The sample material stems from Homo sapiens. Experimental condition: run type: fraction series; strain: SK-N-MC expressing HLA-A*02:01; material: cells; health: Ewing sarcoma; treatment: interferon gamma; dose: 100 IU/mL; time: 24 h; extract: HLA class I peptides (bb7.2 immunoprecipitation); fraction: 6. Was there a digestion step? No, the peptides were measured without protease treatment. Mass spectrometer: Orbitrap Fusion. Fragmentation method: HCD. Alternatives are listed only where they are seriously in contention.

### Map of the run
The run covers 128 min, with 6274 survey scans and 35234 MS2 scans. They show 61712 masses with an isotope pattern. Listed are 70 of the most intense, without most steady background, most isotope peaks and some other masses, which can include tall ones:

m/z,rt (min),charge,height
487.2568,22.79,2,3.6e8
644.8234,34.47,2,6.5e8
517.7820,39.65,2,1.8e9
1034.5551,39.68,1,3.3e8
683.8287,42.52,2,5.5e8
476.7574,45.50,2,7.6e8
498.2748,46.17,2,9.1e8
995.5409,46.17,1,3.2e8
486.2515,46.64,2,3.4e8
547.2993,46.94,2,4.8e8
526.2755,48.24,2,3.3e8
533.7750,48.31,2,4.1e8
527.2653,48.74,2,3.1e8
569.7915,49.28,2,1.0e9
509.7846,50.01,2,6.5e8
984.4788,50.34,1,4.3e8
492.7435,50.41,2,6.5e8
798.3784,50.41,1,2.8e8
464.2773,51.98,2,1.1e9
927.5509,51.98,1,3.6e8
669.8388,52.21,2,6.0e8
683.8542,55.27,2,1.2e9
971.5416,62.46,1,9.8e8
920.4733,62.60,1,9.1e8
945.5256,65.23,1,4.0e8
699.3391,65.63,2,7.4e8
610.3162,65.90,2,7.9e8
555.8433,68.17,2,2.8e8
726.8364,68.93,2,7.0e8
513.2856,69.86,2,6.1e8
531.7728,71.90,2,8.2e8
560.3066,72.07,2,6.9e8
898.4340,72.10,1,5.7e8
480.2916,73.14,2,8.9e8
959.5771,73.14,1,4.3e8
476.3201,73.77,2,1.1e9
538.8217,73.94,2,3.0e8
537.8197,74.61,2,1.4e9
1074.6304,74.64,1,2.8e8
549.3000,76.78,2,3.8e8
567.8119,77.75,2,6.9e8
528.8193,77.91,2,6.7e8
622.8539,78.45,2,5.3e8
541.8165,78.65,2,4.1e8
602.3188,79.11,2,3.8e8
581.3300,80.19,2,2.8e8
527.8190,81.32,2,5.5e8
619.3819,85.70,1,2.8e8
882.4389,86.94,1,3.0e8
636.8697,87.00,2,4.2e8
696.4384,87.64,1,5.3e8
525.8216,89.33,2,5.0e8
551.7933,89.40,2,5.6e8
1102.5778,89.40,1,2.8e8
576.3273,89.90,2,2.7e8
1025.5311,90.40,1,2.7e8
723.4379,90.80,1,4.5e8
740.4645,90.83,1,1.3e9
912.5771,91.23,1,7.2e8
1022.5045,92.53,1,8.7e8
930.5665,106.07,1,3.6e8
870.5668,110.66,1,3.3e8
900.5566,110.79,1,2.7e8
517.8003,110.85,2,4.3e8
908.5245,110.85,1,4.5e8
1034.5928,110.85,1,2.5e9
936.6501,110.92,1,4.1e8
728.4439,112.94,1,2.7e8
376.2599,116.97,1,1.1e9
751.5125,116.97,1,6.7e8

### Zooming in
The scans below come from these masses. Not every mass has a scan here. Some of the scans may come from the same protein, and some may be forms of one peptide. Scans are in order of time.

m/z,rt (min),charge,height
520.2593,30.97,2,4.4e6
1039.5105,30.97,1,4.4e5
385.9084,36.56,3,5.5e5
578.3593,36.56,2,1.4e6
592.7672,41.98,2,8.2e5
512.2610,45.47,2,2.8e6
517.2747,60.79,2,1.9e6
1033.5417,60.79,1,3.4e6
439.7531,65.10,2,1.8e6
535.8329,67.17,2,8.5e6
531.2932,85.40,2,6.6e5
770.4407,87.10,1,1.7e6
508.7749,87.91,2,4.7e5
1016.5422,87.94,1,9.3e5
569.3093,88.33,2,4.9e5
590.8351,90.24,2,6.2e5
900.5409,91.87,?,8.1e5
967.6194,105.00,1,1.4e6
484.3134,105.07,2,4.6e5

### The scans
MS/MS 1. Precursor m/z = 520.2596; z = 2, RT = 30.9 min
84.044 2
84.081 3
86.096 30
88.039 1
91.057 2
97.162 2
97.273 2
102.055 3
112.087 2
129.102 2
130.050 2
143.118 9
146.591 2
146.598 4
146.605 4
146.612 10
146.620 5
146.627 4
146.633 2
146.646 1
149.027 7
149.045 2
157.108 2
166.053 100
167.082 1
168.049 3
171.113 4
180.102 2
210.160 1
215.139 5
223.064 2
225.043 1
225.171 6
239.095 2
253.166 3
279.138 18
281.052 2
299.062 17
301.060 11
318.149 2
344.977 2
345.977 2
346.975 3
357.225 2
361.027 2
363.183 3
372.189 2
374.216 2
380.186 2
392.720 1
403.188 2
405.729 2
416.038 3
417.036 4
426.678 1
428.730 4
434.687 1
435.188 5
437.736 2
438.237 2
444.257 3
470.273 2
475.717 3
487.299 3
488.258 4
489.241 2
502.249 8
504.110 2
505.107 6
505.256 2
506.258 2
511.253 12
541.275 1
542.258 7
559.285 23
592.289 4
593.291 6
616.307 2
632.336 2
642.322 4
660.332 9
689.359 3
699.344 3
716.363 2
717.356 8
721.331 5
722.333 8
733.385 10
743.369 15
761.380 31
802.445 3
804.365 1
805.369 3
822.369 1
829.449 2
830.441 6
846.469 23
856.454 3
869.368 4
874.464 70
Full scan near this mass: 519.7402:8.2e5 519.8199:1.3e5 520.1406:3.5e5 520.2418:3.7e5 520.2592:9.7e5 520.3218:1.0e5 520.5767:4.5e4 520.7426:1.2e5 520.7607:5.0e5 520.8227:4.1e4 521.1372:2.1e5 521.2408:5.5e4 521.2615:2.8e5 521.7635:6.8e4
Ions assigned:
* 166.05 = y1
* 279.14 = y2
* 380.19 = y3
* 357.23 = b3
* 444.26 = b4
* 559.29 = b5
* 660.33 = b6
* 761.38 = b7
* 874.46 = b8
* 437.74 = b8^2+
* 102.06 = y1-CH4SO
* 215.14 = y2-CH4SO
* 253.17 = b2-NH3
* 541.28 = b5-H2O
* 542.26 = b5-NH3
* 642.32 = b6-H2O
* 743.37 = b7-H2O
* 372.19 = b7-H2O^2+
* 856.45 = b8-H2O
* 428.73 = b8-H2O^2+
* 632.34 = a6
* 733.39 = a7
* 846.47 = a8
* 488.26 = precursor-CH4SO^2+
* 511.25 = precursor-H2O^2+
* 86.10 = imm(L/I)
* 88.04 = imm(D)
* 112.09 = imm(R-NH3)
Peptide: RLSSDTTLM(+15.99) (high, 99%)
Likely also present: GLM(+15.99)ESMRQA [z=2] - b2 171.11, b3 318.15, y3 374.22, y4 505.26, y5 592.29, y6 721.33

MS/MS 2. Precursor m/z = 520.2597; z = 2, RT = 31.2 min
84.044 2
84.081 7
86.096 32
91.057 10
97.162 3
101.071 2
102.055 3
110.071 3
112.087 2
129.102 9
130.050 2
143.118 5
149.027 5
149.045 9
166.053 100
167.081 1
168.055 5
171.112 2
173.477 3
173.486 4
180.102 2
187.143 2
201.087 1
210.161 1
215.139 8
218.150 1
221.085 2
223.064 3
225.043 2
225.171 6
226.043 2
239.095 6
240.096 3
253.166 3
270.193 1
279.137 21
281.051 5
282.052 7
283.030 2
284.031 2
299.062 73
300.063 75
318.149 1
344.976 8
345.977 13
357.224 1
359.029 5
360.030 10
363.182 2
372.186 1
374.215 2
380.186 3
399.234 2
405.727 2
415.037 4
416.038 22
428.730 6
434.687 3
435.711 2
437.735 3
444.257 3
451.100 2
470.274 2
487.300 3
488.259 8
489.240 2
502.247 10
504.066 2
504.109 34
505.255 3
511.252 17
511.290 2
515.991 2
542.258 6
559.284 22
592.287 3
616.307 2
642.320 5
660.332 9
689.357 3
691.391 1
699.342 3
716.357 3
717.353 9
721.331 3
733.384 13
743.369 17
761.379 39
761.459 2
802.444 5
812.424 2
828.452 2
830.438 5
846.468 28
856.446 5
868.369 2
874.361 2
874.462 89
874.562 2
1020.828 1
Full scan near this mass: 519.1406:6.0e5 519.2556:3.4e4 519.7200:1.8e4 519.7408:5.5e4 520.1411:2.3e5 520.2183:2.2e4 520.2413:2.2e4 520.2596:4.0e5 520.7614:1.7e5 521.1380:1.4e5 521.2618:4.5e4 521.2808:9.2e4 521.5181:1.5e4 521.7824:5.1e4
The same precursor as scan 1 and at about the same time. Recurring here: scan 1's b5, b6, b7, b8, b8^2+, y1, y2 and y3.
Ions assigned:
* 166.05 = y1
* 279.14 = y2
* 380.19 = y3
* 270.19 = b2
* 357.22 = b3
* 444.26 = b4
* 559.28 = b5
* 660.33 = b6
* 761.38 = b7
* 874.46 = b8
* 437.74 = b8^2+
* 102.06 = y1-CH4SO
* 215.14 = y2-CH4SO
* 253.17 = b2-NH3
* 542.26 = b5-NH3
* 642.32 = b6-H2O
* 743.37 = b7-H2O
* 372.19 = b7-H2O^2+
* 856.45 = b8-H2O
* 428.73 = b8-H2O^2+
* 733.38 = a7
* 846.47 = a8
* 488.26 = precursor-CH4SO^2+
* 511.25 = precursor-H2O^2+
* 86.10 = imm(L/I)
* 112.09 = imm(R-NH3)
Peptide: RLSSDTTLM(+15.99) (high, 99%)
Likely also present: GLM(+15.99)ESMRQA [z=2] - b2 171.11, b3 318.15, y3 374.22, y4 505.26, y5 592.29, y6 721.33, y7 868.37

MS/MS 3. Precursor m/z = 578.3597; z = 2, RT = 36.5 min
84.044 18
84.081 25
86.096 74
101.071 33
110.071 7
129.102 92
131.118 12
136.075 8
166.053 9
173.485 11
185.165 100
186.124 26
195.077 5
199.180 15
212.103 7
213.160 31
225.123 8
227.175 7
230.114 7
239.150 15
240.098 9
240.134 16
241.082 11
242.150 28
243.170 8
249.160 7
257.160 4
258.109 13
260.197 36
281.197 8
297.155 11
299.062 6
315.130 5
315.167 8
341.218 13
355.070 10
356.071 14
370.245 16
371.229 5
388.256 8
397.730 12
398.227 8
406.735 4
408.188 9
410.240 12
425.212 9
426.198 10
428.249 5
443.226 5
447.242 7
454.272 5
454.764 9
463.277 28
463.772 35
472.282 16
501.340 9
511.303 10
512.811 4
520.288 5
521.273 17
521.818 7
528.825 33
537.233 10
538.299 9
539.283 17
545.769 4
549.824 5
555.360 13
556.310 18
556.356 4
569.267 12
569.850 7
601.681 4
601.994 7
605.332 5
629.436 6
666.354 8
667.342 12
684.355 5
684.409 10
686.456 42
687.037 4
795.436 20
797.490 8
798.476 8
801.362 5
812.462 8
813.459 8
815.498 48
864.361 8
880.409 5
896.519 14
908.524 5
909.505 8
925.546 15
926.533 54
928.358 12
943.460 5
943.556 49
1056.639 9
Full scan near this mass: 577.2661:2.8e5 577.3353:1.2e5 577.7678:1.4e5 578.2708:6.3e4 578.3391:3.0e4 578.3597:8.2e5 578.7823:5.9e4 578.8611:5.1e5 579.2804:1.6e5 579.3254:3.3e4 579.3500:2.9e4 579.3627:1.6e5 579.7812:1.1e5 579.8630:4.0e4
Ions assigned:
* 260.20 = y2
* 388.26 = y3
* 501.34 = y4
* 629.44 = y5
* 686.46 = y6
* 815.50 = y7
* 943.56 = y8
* 472.28 = y8^2+
* 1056.64 = y9
* 528.83 = y9^2+
* 213.16 = b2
* 341.22 = b3
* 896.52 = b8
* 512.81 = b9^2+
* 243.17 = y2-NH3
* 370.25 = y3-H2O
* 371.23 = y3-NH3
* 797.49 = y7-H2O
* 798.48 = y7-NH3
* 925.55 = y8-H2O
* 926.53 = y8-NH3
* 463.28 = y8-H2O^2+
* 463.77 = y8-NH3^2+
* 185.17 = a2
* 569.85 = precursor-NH3^2+
* 186.12 = int GK
* 230.11 = int QE-CO
* 240.10 = int QE-H2O
* 242.15 = int LQ
* 257.16 = int QK
* 258.11 = int QE
* 297.16 = int EGK-H2O
* 315.13 = int QEG
* 315.17 = int EGK
* 428.25 = int EGKL
* 443.23 = int QEGK
* 84.04 = imm(E-H2O)
* 84.08 = imm(K-NH3)
* 86.10 = imm(L/I)
* 101.07 = imm(Q)
Peptide: VLQEGKLQKL (high, 99%)

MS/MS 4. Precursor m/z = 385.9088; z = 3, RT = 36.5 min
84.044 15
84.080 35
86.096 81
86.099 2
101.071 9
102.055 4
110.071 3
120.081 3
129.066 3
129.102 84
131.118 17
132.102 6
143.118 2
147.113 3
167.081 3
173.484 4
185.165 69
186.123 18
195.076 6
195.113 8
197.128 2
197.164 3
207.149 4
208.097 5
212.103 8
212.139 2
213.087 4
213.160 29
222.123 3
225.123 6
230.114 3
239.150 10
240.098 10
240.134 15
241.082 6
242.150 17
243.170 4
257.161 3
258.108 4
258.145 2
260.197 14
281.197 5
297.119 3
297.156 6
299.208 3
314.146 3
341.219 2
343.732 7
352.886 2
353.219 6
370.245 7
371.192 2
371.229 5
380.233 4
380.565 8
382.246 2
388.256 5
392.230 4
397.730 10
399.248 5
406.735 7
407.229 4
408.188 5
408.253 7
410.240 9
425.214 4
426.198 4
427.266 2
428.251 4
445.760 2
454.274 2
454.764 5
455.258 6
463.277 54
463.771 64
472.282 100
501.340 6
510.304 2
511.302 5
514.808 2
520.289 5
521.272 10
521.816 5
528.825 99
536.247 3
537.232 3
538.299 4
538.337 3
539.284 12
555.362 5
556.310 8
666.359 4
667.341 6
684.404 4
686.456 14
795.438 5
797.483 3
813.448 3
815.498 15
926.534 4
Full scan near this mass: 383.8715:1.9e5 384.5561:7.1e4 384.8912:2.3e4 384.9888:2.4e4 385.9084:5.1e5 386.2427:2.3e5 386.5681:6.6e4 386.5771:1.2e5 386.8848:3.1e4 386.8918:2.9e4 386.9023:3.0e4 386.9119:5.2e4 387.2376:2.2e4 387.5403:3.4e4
Same neutral mass as scan 3, in a different charge state and at about the same time. The peaks in common include that scan's b3, y2, y3, y4, y6, y7, y8^2+ and y9^2+.
Ions assigned:
* 132.10 = y1
* 260.20 = y2
* 388.26 = y3
* 501.34 = y4
* 686.46 = y6
* 343.73 = y6^2+
* 815.50 = y7
* 408.25 = y7^2+
* 472.28 = y8^2+
* 528.83 = y9^2+
* 352.89 = y9^3+
* 213.16 = b2
* 341.22 = b3
* 243.17 = y2-NH3
* 370.25 = y3-H2O
* 371.23 = y3-NH3
* 797.48 = y7-H2O
* 399.25 = y7-H2O^2+
* 926.53 = y8-NH3
* 463.28 = y8-H2O^2+
* 463.77 = y8-NH3^2+
* 185.17 = a2
* 380.23 = precursor-NH3^3+
* 186.12 = int GK
* 230.11 = int QE-CO
* 240.10 = int QE-H2O
* 242.15 = int LQ
* 257.16 = int QK
* 258.11 = int QE
* 299.21 = int GKL
* 371.19 = int LQE
* 427.27 = int GKLQ
* 428.25 = int EGKL
* 84.04 = imm(E-H2O)
* 84.08 = imm(K-NH3)
* 86.10 = imm(L/I)
* 101.07 = imm(Q)
* 102.06 = imm(E)
Peptide: VLQEGKLQKL (high, 99%)

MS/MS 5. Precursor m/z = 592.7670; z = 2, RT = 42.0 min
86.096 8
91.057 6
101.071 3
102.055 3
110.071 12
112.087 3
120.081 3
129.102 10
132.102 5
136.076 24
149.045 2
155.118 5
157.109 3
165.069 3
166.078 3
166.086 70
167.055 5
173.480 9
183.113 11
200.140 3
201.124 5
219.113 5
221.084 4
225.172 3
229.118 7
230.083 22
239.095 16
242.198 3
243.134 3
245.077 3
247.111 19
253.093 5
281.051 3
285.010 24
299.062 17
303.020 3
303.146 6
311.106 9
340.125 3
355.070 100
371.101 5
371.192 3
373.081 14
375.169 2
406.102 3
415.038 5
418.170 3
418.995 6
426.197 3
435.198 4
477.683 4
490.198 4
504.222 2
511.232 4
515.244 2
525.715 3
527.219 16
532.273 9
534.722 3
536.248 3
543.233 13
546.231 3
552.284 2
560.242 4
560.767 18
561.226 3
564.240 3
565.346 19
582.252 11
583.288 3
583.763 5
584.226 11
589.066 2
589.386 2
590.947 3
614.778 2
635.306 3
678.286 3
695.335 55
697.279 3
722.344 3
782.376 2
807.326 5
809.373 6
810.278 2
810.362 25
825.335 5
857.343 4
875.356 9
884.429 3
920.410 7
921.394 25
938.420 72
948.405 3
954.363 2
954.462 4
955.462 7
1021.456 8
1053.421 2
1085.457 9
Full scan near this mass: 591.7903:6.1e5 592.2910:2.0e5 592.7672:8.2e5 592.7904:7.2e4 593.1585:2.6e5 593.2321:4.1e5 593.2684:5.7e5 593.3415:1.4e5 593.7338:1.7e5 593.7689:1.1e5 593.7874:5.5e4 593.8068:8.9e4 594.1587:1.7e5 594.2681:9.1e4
Ions assigned:
* 132.10 = y1
* 532.27 = y4
* 695.34 = y5
* 810.36 = y6
* 938.42 = y7
* 1085.46 = y8
* 543.23 = y8^2+
* 247.11 = b2
* 375.17 = b3
* 490.20 = b4
* 1053.42 = b8
* 527.22 = b8^2+
* 243.13 = y2-H2O
* 515.24 = y4-NH3
* 920.41 = y7-H2O
* 921.39 = y7-NH3
* 1021.46 = y8-CH4SO
* 511.23 = y8-CH4SO^2+
* 534.72 = y8-NH3^2+
* 183.11 = b2-CH4SO
* 426.20 = b4-CH4SO
* 219.11 = a2
* 560.77 = precursor-CH4SO^2+
* 583.76 = precursor-H2O^2+
* 435.20 = int DYR
* 564.24 = int YRDE
* 86.10 = imm(L/I)
* 101.07 = imm(Q)
* 102.06 = imm(E)
* 112.09 = imm(R-NH3)
* 136.08 = imm(Y)
Peptide: VM(+15.99)QDYRDEL (high, 99%)

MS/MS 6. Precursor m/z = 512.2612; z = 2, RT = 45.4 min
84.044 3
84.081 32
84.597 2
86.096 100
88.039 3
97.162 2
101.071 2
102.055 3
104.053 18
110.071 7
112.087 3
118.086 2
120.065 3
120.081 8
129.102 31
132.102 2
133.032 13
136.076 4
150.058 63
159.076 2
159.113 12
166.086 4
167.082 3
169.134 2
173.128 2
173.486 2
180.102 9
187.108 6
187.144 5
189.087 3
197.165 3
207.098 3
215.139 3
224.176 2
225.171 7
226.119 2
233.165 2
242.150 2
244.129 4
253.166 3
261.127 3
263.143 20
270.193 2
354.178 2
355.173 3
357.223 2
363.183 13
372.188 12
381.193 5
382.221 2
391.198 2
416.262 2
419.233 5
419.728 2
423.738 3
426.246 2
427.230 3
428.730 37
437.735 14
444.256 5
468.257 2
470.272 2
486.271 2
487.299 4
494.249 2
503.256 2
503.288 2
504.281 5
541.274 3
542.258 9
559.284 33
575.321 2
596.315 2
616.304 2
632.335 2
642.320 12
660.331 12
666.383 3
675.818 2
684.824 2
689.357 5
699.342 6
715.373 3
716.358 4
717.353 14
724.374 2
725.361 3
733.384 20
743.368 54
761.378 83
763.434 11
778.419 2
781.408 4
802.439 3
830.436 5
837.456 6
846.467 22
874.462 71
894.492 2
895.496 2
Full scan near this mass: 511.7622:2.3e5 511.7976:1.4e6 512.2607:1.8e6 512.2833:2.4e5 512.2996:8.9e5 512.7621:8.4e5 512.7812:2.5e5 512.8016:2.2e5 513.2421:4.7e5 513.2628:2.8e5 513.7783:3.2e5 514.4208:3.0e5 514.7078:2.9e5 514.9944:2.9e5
Compared with scan 1, the neutral mass is about 16.00 Da lighter. Shared peaks include that scan's b3, b4, b5, b6, b7, b8 and b8^2+. Shifted by that mass: that scan's y1 to 150.06, y2 to 263.14.
Ions assigned:
* 150.06 = y1
* 263.14 = y2
* 270.19 = b2
* 357.22 = b3
* 444.26 = b4
* 559.28 = b5
* 660.33 = b6
* 761.38 = b7
* 381.19 = b7^2+
* 874.46 = b8
* 437.74 = b8^2+
* 253.17 = b2-NH3
* 426.25 = b4-H2O
* 427.23 = b4-NH3
* 541.27 = b5-H2O
* 542.26 = b5-NH3
* 642.32 = b6-H2O
* 743.37 = b7-H2O
* 372.19 = b7-H2O^2+
* 428.73 = b8-H2O^2+
* 416.26 = a4
* 632.34 = a6
* 733.38 = a7
* 846.47 = a8
* 503.26 = precursor-H2O^2+
* 187.14 = int TL-CO
* 215.14 = int TL
* 86.10 = imm(L/I)
* 88.04 = imm(D)
* 104.05 = imm(M)
* 112.09 = imm(R-NH3)
Peptide: RLSSDTTLM (high, 99%)

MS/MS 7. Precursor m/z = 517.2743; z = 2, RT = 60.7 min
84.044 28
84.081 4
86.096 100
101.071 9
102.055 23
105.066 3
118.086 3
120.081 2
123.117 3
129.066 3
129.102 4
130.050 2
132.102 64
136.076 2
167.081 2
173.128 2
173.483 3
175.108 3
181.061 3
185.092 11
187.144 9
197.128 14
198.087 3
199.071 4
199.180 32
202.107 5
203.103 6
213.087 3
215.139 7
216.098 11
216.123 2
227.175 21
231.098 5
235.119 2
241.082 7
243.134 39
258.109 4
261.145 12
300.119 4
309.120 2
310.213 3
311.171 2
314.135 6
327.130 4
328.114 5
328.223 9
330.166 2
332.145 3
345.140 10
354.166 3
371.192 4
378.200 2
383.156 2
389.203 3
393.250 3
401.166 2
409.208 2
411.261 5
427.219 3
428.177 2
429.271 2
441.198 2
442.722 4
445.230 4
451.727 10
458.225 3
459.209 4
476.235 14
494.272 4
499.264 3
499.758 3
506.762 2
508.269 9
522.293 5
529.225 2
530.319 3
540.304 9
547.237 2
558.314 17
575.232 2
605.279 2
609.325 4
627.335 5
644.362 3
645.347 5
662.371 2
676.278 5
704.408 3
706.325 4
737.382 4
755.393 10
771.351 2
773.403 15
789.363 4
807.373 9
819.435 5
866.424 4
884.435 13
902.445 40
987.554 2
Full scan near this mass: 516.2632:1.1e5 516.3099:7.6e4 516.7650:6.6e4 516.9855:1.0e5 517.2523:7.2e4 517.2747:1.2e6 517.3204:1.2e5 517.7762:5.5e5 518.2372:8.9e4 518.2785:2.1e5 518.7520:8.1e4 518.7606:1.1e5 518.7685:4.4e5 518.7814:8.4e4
Ions assigned:
* 132.10 = y1
* 261.15 = y2
* 389.20 = y3
* 476.24 = y4
* 605.28 = y5
* 706.33 = y6
* 807.37 = y7
* 227.18 = b2
* 328.22 = b3
* 429.27 = b4
* 558.31 = b5
* 645.35 = b6
* 773.40 = b7
* 902.45 = b8
* 243.13 = y2-H2O
* 371.19 = y3-H2O
* 458.23 = y4-H2O
* 459.21 = y4-NH3
* 789.36 = y7-H2O
* 310.21 = b3-H2O
* 411.26 = b4-H2O
* 540.30 = b5-H2O
* 627.34 = b6-H2O
* 755.39 = b7-H2O
* 884.44 = b8-H2O
* 199.18 = a2
* 530.32 = a5
* 508.27 = precursor-H2O^2+
* 175.11 = int TT-CO
* 185.09 = int TT-H2O
* 198.09 = int SQ-H2O
* 203.10 = int TT
* 213.09 = int TE-H2O
* 216.10 = int SQ
* 231.10 = int TE
* 258.11 = int QE
* 314.14 = int TTE-H2O
* 327.13 = int ESQ-H2O
* 332.15 = int TTE
* 345.14 = int ESQ
* 445.23 = int LTTE
* 84.04 = imm(E-H2O)
* 86.10 = imm(L/I)
* 101.07 = imm(Q)
* 102.06 = imm(E)
Peptide: LLTTESQEL (high, 99%)
Likely also present: TIDPIPHQL [z=2] - b2 215.14, b3 330.17, b4 427.22, y4 494.27, y6 704.41, y7 819.44

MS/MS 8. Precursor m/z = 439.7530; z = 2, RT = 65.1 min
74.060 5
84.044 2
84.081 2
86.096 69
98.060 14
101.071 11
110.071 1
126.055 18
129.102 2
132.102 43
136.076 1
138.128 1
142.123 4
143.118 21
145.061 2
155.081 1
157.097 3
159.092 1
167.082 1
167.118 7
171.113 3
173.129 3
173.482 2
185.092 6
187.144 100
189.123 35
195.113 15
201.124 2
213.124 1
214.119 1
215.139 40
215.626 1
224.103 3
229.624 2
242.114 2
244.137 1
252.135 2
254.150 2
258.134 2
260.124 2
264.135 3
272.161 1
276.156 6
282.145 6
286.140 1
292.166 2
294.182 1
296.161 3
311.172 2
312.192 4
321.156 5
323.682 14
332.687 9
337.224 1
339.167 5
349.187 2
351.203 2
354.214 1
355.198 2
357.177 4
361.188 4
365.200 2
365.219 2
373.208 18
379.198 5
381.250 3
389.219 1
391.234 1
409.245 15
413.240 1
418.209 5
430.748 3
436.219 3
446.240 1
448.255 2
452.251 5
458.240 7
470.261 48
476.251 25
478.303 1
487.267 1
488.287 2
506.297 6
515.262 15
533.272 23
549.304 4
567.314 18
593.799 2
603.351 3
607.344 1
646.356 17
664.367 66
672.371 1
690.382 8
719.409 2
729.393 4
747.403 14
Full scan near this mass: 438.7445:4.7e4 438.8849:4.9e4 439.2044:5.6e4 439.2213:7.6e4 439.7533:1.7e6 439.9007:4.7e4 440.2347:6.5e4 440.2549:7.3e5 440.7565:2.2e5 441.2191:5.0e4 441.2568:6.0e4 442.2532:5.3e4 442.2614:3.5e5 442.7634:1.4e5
Ions assigned:
* 132.10 = y1
* 189.12 = y2
* 276.16 = y3
* 373.21 = y4
* 470.26 = y5
* 567.31 = y6
* 664.37 = y7
* 215.14 = b2
* 312.19 = b3
* 409.25 = b4
* 506.30 = b5
* 603.35 = b6
* 690.38 = b7
* 747.40 = b8
* 171.11 = y2-H2O
* 355.20 = y4-H2O
* 452.25 = y5-H2O
* 549.30 = y6-H2O
* 646.36 = y7-H2O
* 294.18 = b3-H2O
* 391.23 = b4-H2O
* 488.29 = b5-H2O
* 672.37 = b7-H2O
* 729.39 = b8-H2O
* 74.06 = a1
* 187.14 = a2
* 381.25 = a4
* 478.30 = a5
* 719.41 = a8
* 430.75 = precursor-H2O^2+
* 145.06 = int SG
* 157.10 = int PS-CO
* 167.08 = int PS-H2O
* 167.12 = int PP-CO
* 185.09 = int PS
* 195.11 = int PP
* 224.10 = int PSG-H2O
* 242.11 = int PSG
* 264.14 = int PPS-H2O
* 282.15 = int PPS
* 292.17 = int PPP
* 339.17 = int PPSG
* 379.20 = int PPPS
* 389.22 = int PPPP
* 436.22 = int PPPSG
* 476.25 = int PPPPS
* 533.27 = int PPPPSG
* 86.10 = imm(L/I)
Peptide: TLPPPPSGL (high, 99%)

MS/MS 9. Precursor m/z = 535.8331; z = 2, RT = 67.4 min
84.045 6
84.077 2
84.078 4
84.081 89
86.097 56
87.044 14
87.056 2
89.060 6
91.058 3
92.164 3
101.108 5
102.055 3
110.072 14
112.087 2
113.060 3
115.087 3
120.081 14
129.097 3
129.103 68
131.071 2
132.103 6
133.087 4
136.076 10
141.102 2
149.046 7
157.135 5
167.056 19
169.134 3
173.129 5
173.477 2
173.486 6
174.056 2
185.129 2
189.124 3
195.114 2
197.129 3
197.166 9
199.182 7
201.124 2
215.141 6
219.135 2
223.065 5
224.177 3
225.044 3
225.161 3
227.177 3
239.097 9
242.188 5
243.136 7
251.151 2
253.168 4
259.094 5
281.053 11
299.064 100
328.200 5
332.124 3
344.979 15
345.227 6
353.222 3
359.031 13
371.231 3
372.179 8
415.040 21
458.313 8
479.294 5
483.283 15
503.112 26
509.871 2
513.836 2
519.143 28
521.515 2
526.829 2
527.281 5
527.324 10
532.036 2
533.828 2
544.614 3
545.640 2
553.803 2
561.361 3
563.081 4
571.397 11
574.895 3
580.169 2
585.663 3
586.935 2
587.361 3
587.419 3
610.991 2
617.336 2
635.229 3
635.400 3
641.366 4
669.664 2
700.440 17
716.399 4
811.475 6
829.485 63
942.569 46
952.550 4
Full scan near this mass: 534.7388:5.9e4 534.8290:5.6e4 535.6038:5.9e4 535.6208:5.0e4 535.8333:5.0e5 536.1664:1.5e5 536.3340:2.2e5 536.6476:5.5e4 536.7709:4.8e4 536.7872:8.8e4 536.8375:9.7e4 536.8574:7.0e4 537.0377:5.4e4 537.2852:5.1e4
Ions assigned:
* 132.10 = y1
* 189.12 = y2
* 345.23 = y3
* 458.31 = y4
* 571.40 = y5
* 700.44 = y6
* 829.49 = y7
* 942.57 = y8
* 242.19 = b2
* 371.23 = b3
* 328.20 = y3-NH3
* 811.48 = y7-H2O
* 224.18 = b2-H2O
* 225.16 = b2-NH3
* 353.22 = b3-H2O
* 101.11 = a1
* 526.83 = precursor-H2O^2+
* 527.32 = precursor-NH3^2+
* 372.18 = int LEE
* 84.05 = imm(E-H2O)
* 84.08 = imm(K-NH3)
* 86.10 = imm(L/I)
* 102.06 = imm(E)
* 112.09 = imm(R-NH3)
Peptide: KLEEILRGL (high, 99%)

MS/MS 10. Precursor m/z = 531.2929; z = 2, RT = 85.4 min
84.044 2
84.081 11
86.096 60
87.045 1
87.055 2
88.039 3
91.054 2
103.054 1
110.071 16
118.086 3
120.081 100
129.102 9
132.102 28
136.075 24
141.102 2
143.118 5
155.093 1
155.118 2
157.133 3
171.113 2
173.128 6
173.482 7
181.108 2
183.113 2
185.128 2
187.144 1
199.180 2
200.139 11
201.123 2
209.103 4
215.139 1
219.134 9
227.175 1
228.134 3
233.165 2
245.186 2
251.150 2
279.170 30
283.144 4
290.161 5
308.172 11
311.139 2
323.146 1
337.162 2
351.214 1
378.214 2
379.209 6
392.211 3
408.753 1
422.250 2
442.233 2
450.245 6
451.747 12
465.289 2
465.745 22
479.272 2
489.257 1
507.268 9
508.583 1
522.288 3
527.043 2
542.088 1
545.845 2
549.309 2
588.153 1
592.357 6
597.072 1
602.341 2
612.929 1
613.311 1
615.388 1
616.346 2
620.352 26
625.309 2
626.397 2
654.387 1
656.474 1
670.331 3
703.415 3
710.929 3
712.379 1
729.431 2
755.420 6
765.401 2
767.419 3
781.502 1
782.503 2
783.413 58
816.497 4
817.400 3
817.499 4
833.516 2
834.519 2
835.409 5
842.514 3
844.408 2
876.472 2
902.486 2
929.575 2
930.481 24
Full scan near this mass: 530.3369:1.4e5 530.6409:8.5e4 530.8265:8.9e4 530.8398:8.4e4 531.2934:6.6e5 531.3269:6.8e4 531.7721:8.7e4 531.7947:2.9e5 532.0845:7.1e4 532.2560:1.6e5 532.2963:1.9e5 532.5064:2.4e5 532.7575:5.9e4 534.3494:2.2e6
Ions assigned:
* 132.10 = y1
* 279.17 = y2
* 442.23 = y3
* 171.11 = b2
* 308.17 = b3
* 379.21 = b4
* 450.25 = b5
* 507.27 = b6
* 620.35 = b7
* 783.41 = b8
* 392.21 = b8^2+
* 930.48 = b9
* 465.75 = b9^2+
* 290.16 = b3-H2O
* 489.26 = b6-H2O
* 602.34 = b7-H2O
* 765.40 = b8-H2O
* 143.12 = a2
* 351.21 = a4
* 422.25 = a5
* 479.27 = a6
* 592.36 = a7
* 755.42 = a8
* 902.49 = a9
* 522.29 = precursor-H2O^2+
* 181.11 = int HA-CO
* 209.10 = int HA
* 251.15 = int LH
* 283.14 = int YF-CO
* 311.14 = int YF
* 337.16 = int HAAG
* 86.10 = imm(L/I)
* 110.07 = imm(H)
* 120.08 = imm(F)
* 136.08 = imm(Y)
Peptide: GLHAAGLYFL (high, 99%)

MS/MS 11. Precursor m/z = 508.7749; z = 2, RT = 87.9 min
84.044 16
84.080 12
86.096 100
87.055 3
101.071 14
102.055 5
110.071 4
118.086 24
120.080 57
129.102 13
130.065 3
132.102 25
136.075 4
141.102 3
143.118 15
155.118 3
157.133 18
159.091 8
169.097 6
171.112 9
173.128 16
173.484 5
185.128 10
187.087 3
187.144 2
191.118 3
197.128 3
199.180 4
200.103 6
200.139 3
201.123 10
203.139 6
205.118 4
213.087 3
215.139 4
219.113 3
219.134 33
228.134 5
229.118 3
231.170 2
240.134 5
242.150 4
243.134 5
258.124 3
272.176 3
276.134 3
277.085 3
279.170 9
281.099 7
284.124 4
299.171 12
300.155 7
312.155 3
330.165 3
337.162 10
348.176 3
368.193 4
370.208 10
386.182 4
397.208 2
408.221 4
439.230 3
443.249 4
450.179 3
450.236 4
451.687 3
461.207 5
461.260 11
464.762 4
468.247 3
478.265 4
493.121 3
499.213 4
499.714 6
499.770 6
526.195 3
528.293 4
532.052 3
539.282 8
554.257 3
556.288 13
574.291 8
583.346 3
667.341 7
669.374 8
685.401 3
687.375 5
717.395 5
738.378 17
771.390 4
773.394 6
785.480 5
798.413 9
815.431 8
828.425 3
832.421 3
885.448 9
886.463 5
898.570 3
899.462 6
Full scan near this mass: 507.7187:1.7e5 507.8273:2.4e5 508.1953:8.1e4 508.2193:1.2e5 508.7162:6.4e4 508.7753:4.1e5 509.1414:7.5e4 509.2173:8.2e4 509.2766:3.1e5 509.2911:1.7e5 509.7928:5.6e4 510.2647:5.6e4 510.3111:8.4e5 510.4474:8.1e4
Ions assigned:
* 132.10 = y1
* 279.17 = y2
* 478.27 = y4
* 717.40 = y7
* 832.42 = y8
* 185.13 = b2
* 300.16 = b3
* 397.21 = b4
* 468.25 = b5
* 539.28 = b6
* 667.34 = b7
* 738.38 = b8
* 885.45 = b9
* 450.24 = b5-H2O
* 157.13 = a2
* 499.77 = precursor-H2O^2+
* 240.13 = int PAA
* 284.12 = int DPA
* 368.19 = int PAAQ
* 439.23 = int PAAQA
* 84.04 = imm(Q-NH3)
* 86.10 = imm(L/I)
* 101.07 = imm(Q)
* 120.08 = imm(F)
Peptide: ALDPAAQAFL (high, 99%)

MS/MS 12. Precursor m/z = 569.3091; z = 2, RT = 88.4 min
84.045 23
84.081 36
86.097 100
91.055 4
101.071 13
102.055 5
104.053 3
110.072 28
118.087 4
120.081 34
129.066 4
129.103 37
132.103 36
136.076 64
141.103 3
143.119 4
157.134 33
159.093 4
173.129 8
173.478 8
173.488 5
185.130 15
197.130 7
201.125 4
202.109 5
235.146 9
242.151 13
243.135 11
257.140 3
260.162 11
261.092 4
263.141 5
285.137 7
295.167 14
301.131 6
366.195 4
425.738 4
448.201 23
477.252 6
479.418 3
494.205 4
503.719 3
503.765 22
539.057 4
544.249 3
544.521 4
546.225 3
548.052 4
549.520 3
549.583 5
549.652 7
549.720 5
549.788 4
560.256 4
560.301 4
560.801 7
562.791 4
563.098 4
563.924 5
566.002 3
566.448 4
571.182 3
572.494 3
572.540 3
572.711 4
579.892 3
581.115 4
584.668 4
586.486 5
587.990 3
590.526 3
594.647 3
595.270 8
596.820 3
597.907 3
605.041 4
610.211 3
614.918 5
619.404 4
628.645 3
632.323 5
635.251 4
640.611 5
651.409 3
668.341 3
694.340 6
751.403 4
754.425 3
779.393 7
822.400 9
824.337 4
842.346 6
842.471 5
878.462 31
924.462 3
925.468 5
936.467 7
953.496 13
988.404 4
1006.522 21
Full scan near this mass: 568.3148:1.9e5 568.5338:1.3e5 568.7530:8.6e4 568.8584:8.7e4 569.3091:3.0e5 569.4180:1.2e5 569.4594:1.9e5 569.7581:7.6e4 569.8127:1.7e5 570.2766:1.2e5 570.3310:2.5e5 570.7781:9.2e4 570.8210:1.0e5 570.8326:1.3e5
Ions assigned:
* 132.10 = y1
* 260.16 = y2
* 953.50 = y7
* 477.25 = y7^2+
* 185.13 = b2
* 632.32 = b5
* 779.39 = b6
* 878.46 = b7
* 1006.52 = b8
* 503.77 = b8^2+
* 242.15 = y2-H2O
* 243.14 = y2-NH3
* 936.47 = y7-NH3
* 157.13 = a2
* 751.40 = a6
* 560.30 = precursor-H2O^2+
* 560.80 = precursor-NH3^2+
* 257.14 = int HF-CO
* 285.14 = int HF
* 301.13 = int YH
* 448.20 = int FYH
* 595.27 = int FYHF
* 84.05 = imm(Q-NH3)
* 86.10 = imm(L/I)
* 101.07 = imm(Q)
* 110.07 = imm(H)
* 120.08 = imm(F)
* 136.08 = imm(Y)
Peptide: ALFYHFVQI (high, 99%)

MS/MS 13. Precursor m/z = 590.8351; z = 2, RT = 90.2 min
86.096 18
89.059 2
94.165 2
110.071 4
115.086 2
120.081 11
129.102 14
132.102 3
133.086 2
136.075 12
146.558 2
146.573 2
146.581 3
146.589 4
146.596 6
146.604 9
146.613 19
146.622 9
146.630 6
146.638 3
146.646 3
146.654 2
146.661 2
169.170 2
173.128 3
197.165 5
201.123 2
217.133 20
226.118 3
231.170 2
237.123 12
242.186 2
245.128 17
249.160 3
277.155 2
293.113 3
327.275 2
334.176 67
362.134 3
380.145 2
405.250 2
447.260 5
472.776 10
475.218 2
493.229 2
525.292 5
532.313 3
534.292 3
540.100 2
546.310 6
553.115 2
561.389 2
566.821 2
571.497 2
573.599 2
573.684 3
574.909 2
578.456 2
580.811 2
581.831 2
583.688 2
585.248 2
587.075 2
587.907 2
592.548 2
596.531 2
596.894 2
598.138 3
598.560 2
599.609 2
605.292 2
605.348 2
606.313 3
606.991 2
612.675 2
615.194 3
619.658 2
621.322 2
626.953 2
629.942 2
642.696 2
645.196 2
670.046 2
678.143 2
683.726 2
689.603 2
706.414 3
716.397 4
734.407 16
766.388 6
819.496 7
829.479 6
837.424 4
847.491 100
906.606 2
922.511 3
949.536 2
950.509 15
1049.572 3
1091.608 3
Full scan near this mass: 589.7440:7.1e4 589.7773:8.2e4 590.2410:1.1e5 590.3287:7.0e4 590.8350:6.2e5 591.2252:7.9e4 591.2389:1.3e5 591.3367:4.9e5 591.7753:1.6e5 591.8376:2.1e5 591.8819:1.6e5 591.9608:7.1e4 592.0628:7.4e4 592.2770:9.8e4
Ions assigned:
* 237.12 = y2
* 334.18 = y3
* 447.26 = y4
* 242.19 = b2
* 405.25 = b3
* 534.29 = b4
* 621.32 = b5
* 734.41 = b6
* 847.49 = b7
* 472.78 = b8^2+
* 1091.61 = b9
* 546.31 = b9^2+
* 716.40 = b6-H2O
* 829.48 = b7-H2O
* 706.41 = a6
* 819.50 = a7
* 581.83 = precursor-H2O^2+
* 173.13 = int SL-CO
* 201.12 = int SL
* 217.13 = int PF-CO
* 245.13 = int PF
* 249.16 = int LY-CO
* 277.16 = int LY
* 293.11 = int YE
* 362.13 = int YES-H2O
* 380.15 = int YES
* 493.23 = int LYES
* 86.10 = imm(L/I)
* 120.08 = imm(F)
* 136.08 = imm(Y)
Peptide: KLYESLLPFA (high, 99%)

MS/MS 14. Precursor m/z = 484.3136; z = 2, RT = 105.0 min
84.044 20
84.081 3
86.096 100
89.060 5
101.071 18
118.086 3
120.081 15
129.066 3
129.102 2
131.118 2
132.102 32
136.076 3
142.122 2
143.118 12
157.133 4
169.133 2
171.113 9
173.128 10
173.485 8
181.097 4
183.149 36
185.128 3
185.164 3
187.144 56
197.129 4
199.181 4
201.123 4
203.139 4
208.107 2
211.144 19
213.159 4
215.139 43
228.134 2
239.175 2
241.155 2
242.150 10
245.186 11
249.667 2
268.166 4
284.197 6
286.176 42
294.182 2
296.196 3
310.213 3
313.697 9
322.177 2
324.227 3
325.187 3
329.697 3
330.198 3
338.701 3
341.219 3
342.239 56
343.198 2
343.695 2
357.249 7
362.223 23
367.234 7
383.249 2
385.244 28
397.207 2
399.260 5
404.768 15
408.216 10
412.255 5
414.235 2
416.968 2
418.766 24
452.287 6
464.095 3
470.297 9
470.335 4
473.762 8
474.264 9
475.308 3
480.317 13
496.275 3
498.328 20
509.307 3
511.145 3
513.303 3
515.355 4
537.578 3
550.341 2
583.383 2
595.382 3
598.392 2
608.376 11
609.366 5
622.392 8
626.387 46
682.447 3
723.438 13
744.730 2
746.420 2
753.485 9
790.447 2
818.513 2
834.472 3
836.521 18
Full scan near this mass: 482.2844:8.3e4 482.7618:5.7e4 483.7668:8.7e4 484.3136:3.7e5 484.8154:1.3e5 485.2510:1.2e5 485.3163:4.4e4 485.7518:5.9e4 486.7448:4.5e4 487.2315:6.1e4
Ions assigned:
* 132.10 = y1
* 245.19 = y2
* 342.24 = y3
* 470.30 = y4
* 583.38 = y5
* 682.45 = y6
* 753.49 = y7
* 215.14 = b2
* 286.18 = b3
* 385.24 = b4
* 498.33 = b5
* 626.39 = b6
* 723.44 = b7
* 836.52 = b8
* 324.23 = y3-H2O
* 452.29 = y4-H2O
* 197.13 = b2-H2O
* 268.17 = b3-H2O
* 367.23 = b4-H2O
* 480.32 = b5-H2O
* 608.38 = b6-H2O
* 609.37 = b6-NH3
* 818.51 = b8-H2O
* 187.14 = a2
* 357.25 = a4
* 470.34 = a5
* 598.39 = a6
* 475.31 = precursor-H2O^2+
* 143.12 = int AV-CO
* 157.13 = int LA-CO
* 171.11 = int AV
* 183.15 = int PL-CO
* 185.13 = int LA
* 185.16 = int VL-CO
* 211.14 = int PL
* 213.16 = int VL
* 242.15 = int LQ
* 284.20 = int LAV
* 341.22 = int VLQ
* 412.26 = int AVLQ
* 84.04 = imm(Q-NH3)
* 86.10 = imm(L/I)
* 101.07 = imm(Q)
Peptide: TLAVLQPLL (high, 99%)

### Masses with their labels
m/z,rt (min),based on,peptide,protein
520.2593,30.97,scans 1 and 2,RLSSDTTLM(+15.99),TAP2
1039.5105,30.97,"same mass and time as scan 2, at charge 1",RLSSDTTLM(+15.99),TAP2
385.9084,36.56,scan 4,VLQEGKLQKL,TAP2
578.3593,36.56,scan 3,VLQEGKLQKL,TAP2
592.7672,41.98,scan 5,VM(+15.99)QDYRDEL,NCAPD3
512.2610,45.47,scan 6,RLSSDTTLM,TAP2
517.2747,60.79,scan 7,LLTTESQEL,NCAPD3
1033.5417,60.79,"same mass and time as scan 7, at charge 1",LLTTESQEL,NCAPD3
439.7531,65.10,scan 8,TLPPPPSGL,U2SURP
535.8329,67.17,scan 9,KLEEILRGL,U2SURP
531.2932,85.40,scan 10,GLHAAGLYFL,NCAPD3
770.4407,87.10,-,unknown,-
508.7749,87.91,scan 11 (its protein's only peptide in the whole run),ALDPAAQAFL,PPP1R15B (rests on one peptide)
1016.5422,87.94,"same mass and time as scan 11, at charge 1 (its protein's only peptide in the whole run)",ALDPAAQAFL,PPP1R15B (rests on one peptide)
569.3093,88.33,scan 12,ALFYHFVQI,NCAPD3
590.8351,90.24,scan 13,KLYESLLPFA,NCAPD3
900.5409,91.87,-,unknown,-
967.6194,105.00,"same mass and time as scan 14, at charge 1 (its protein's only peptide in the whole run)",TLAVLQPLL,FRRS1 (rests on one peptide)
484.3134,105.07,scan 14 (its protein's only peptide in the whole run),TLAVLQPLL,FRRS1 (rests on one peptide)

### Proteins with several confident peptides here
- Scans 1, 2, 3, 4 and 6: 2 peptides of Antigen peptide transporter 2 (TAP2, Q03519). These scans cover residues 252-260 and 674-683 of its 686 residues.
- Scans 5, 7, 10, 12 and 13: 5 peptides of Condensin-2 complex subunit D3 (NCAPD3, P42695). These scans cover residues 56-65, 91-99, 113-122, 673-681 and 1230-1238 of its 1498 residues.
- Scans 8 and 9: 2 peptides of U2 snRNP-associated SURP motif-containing protein (U2SURP, O15042). These scans cover residues 373-381 and 541-549 of its 1029 residues.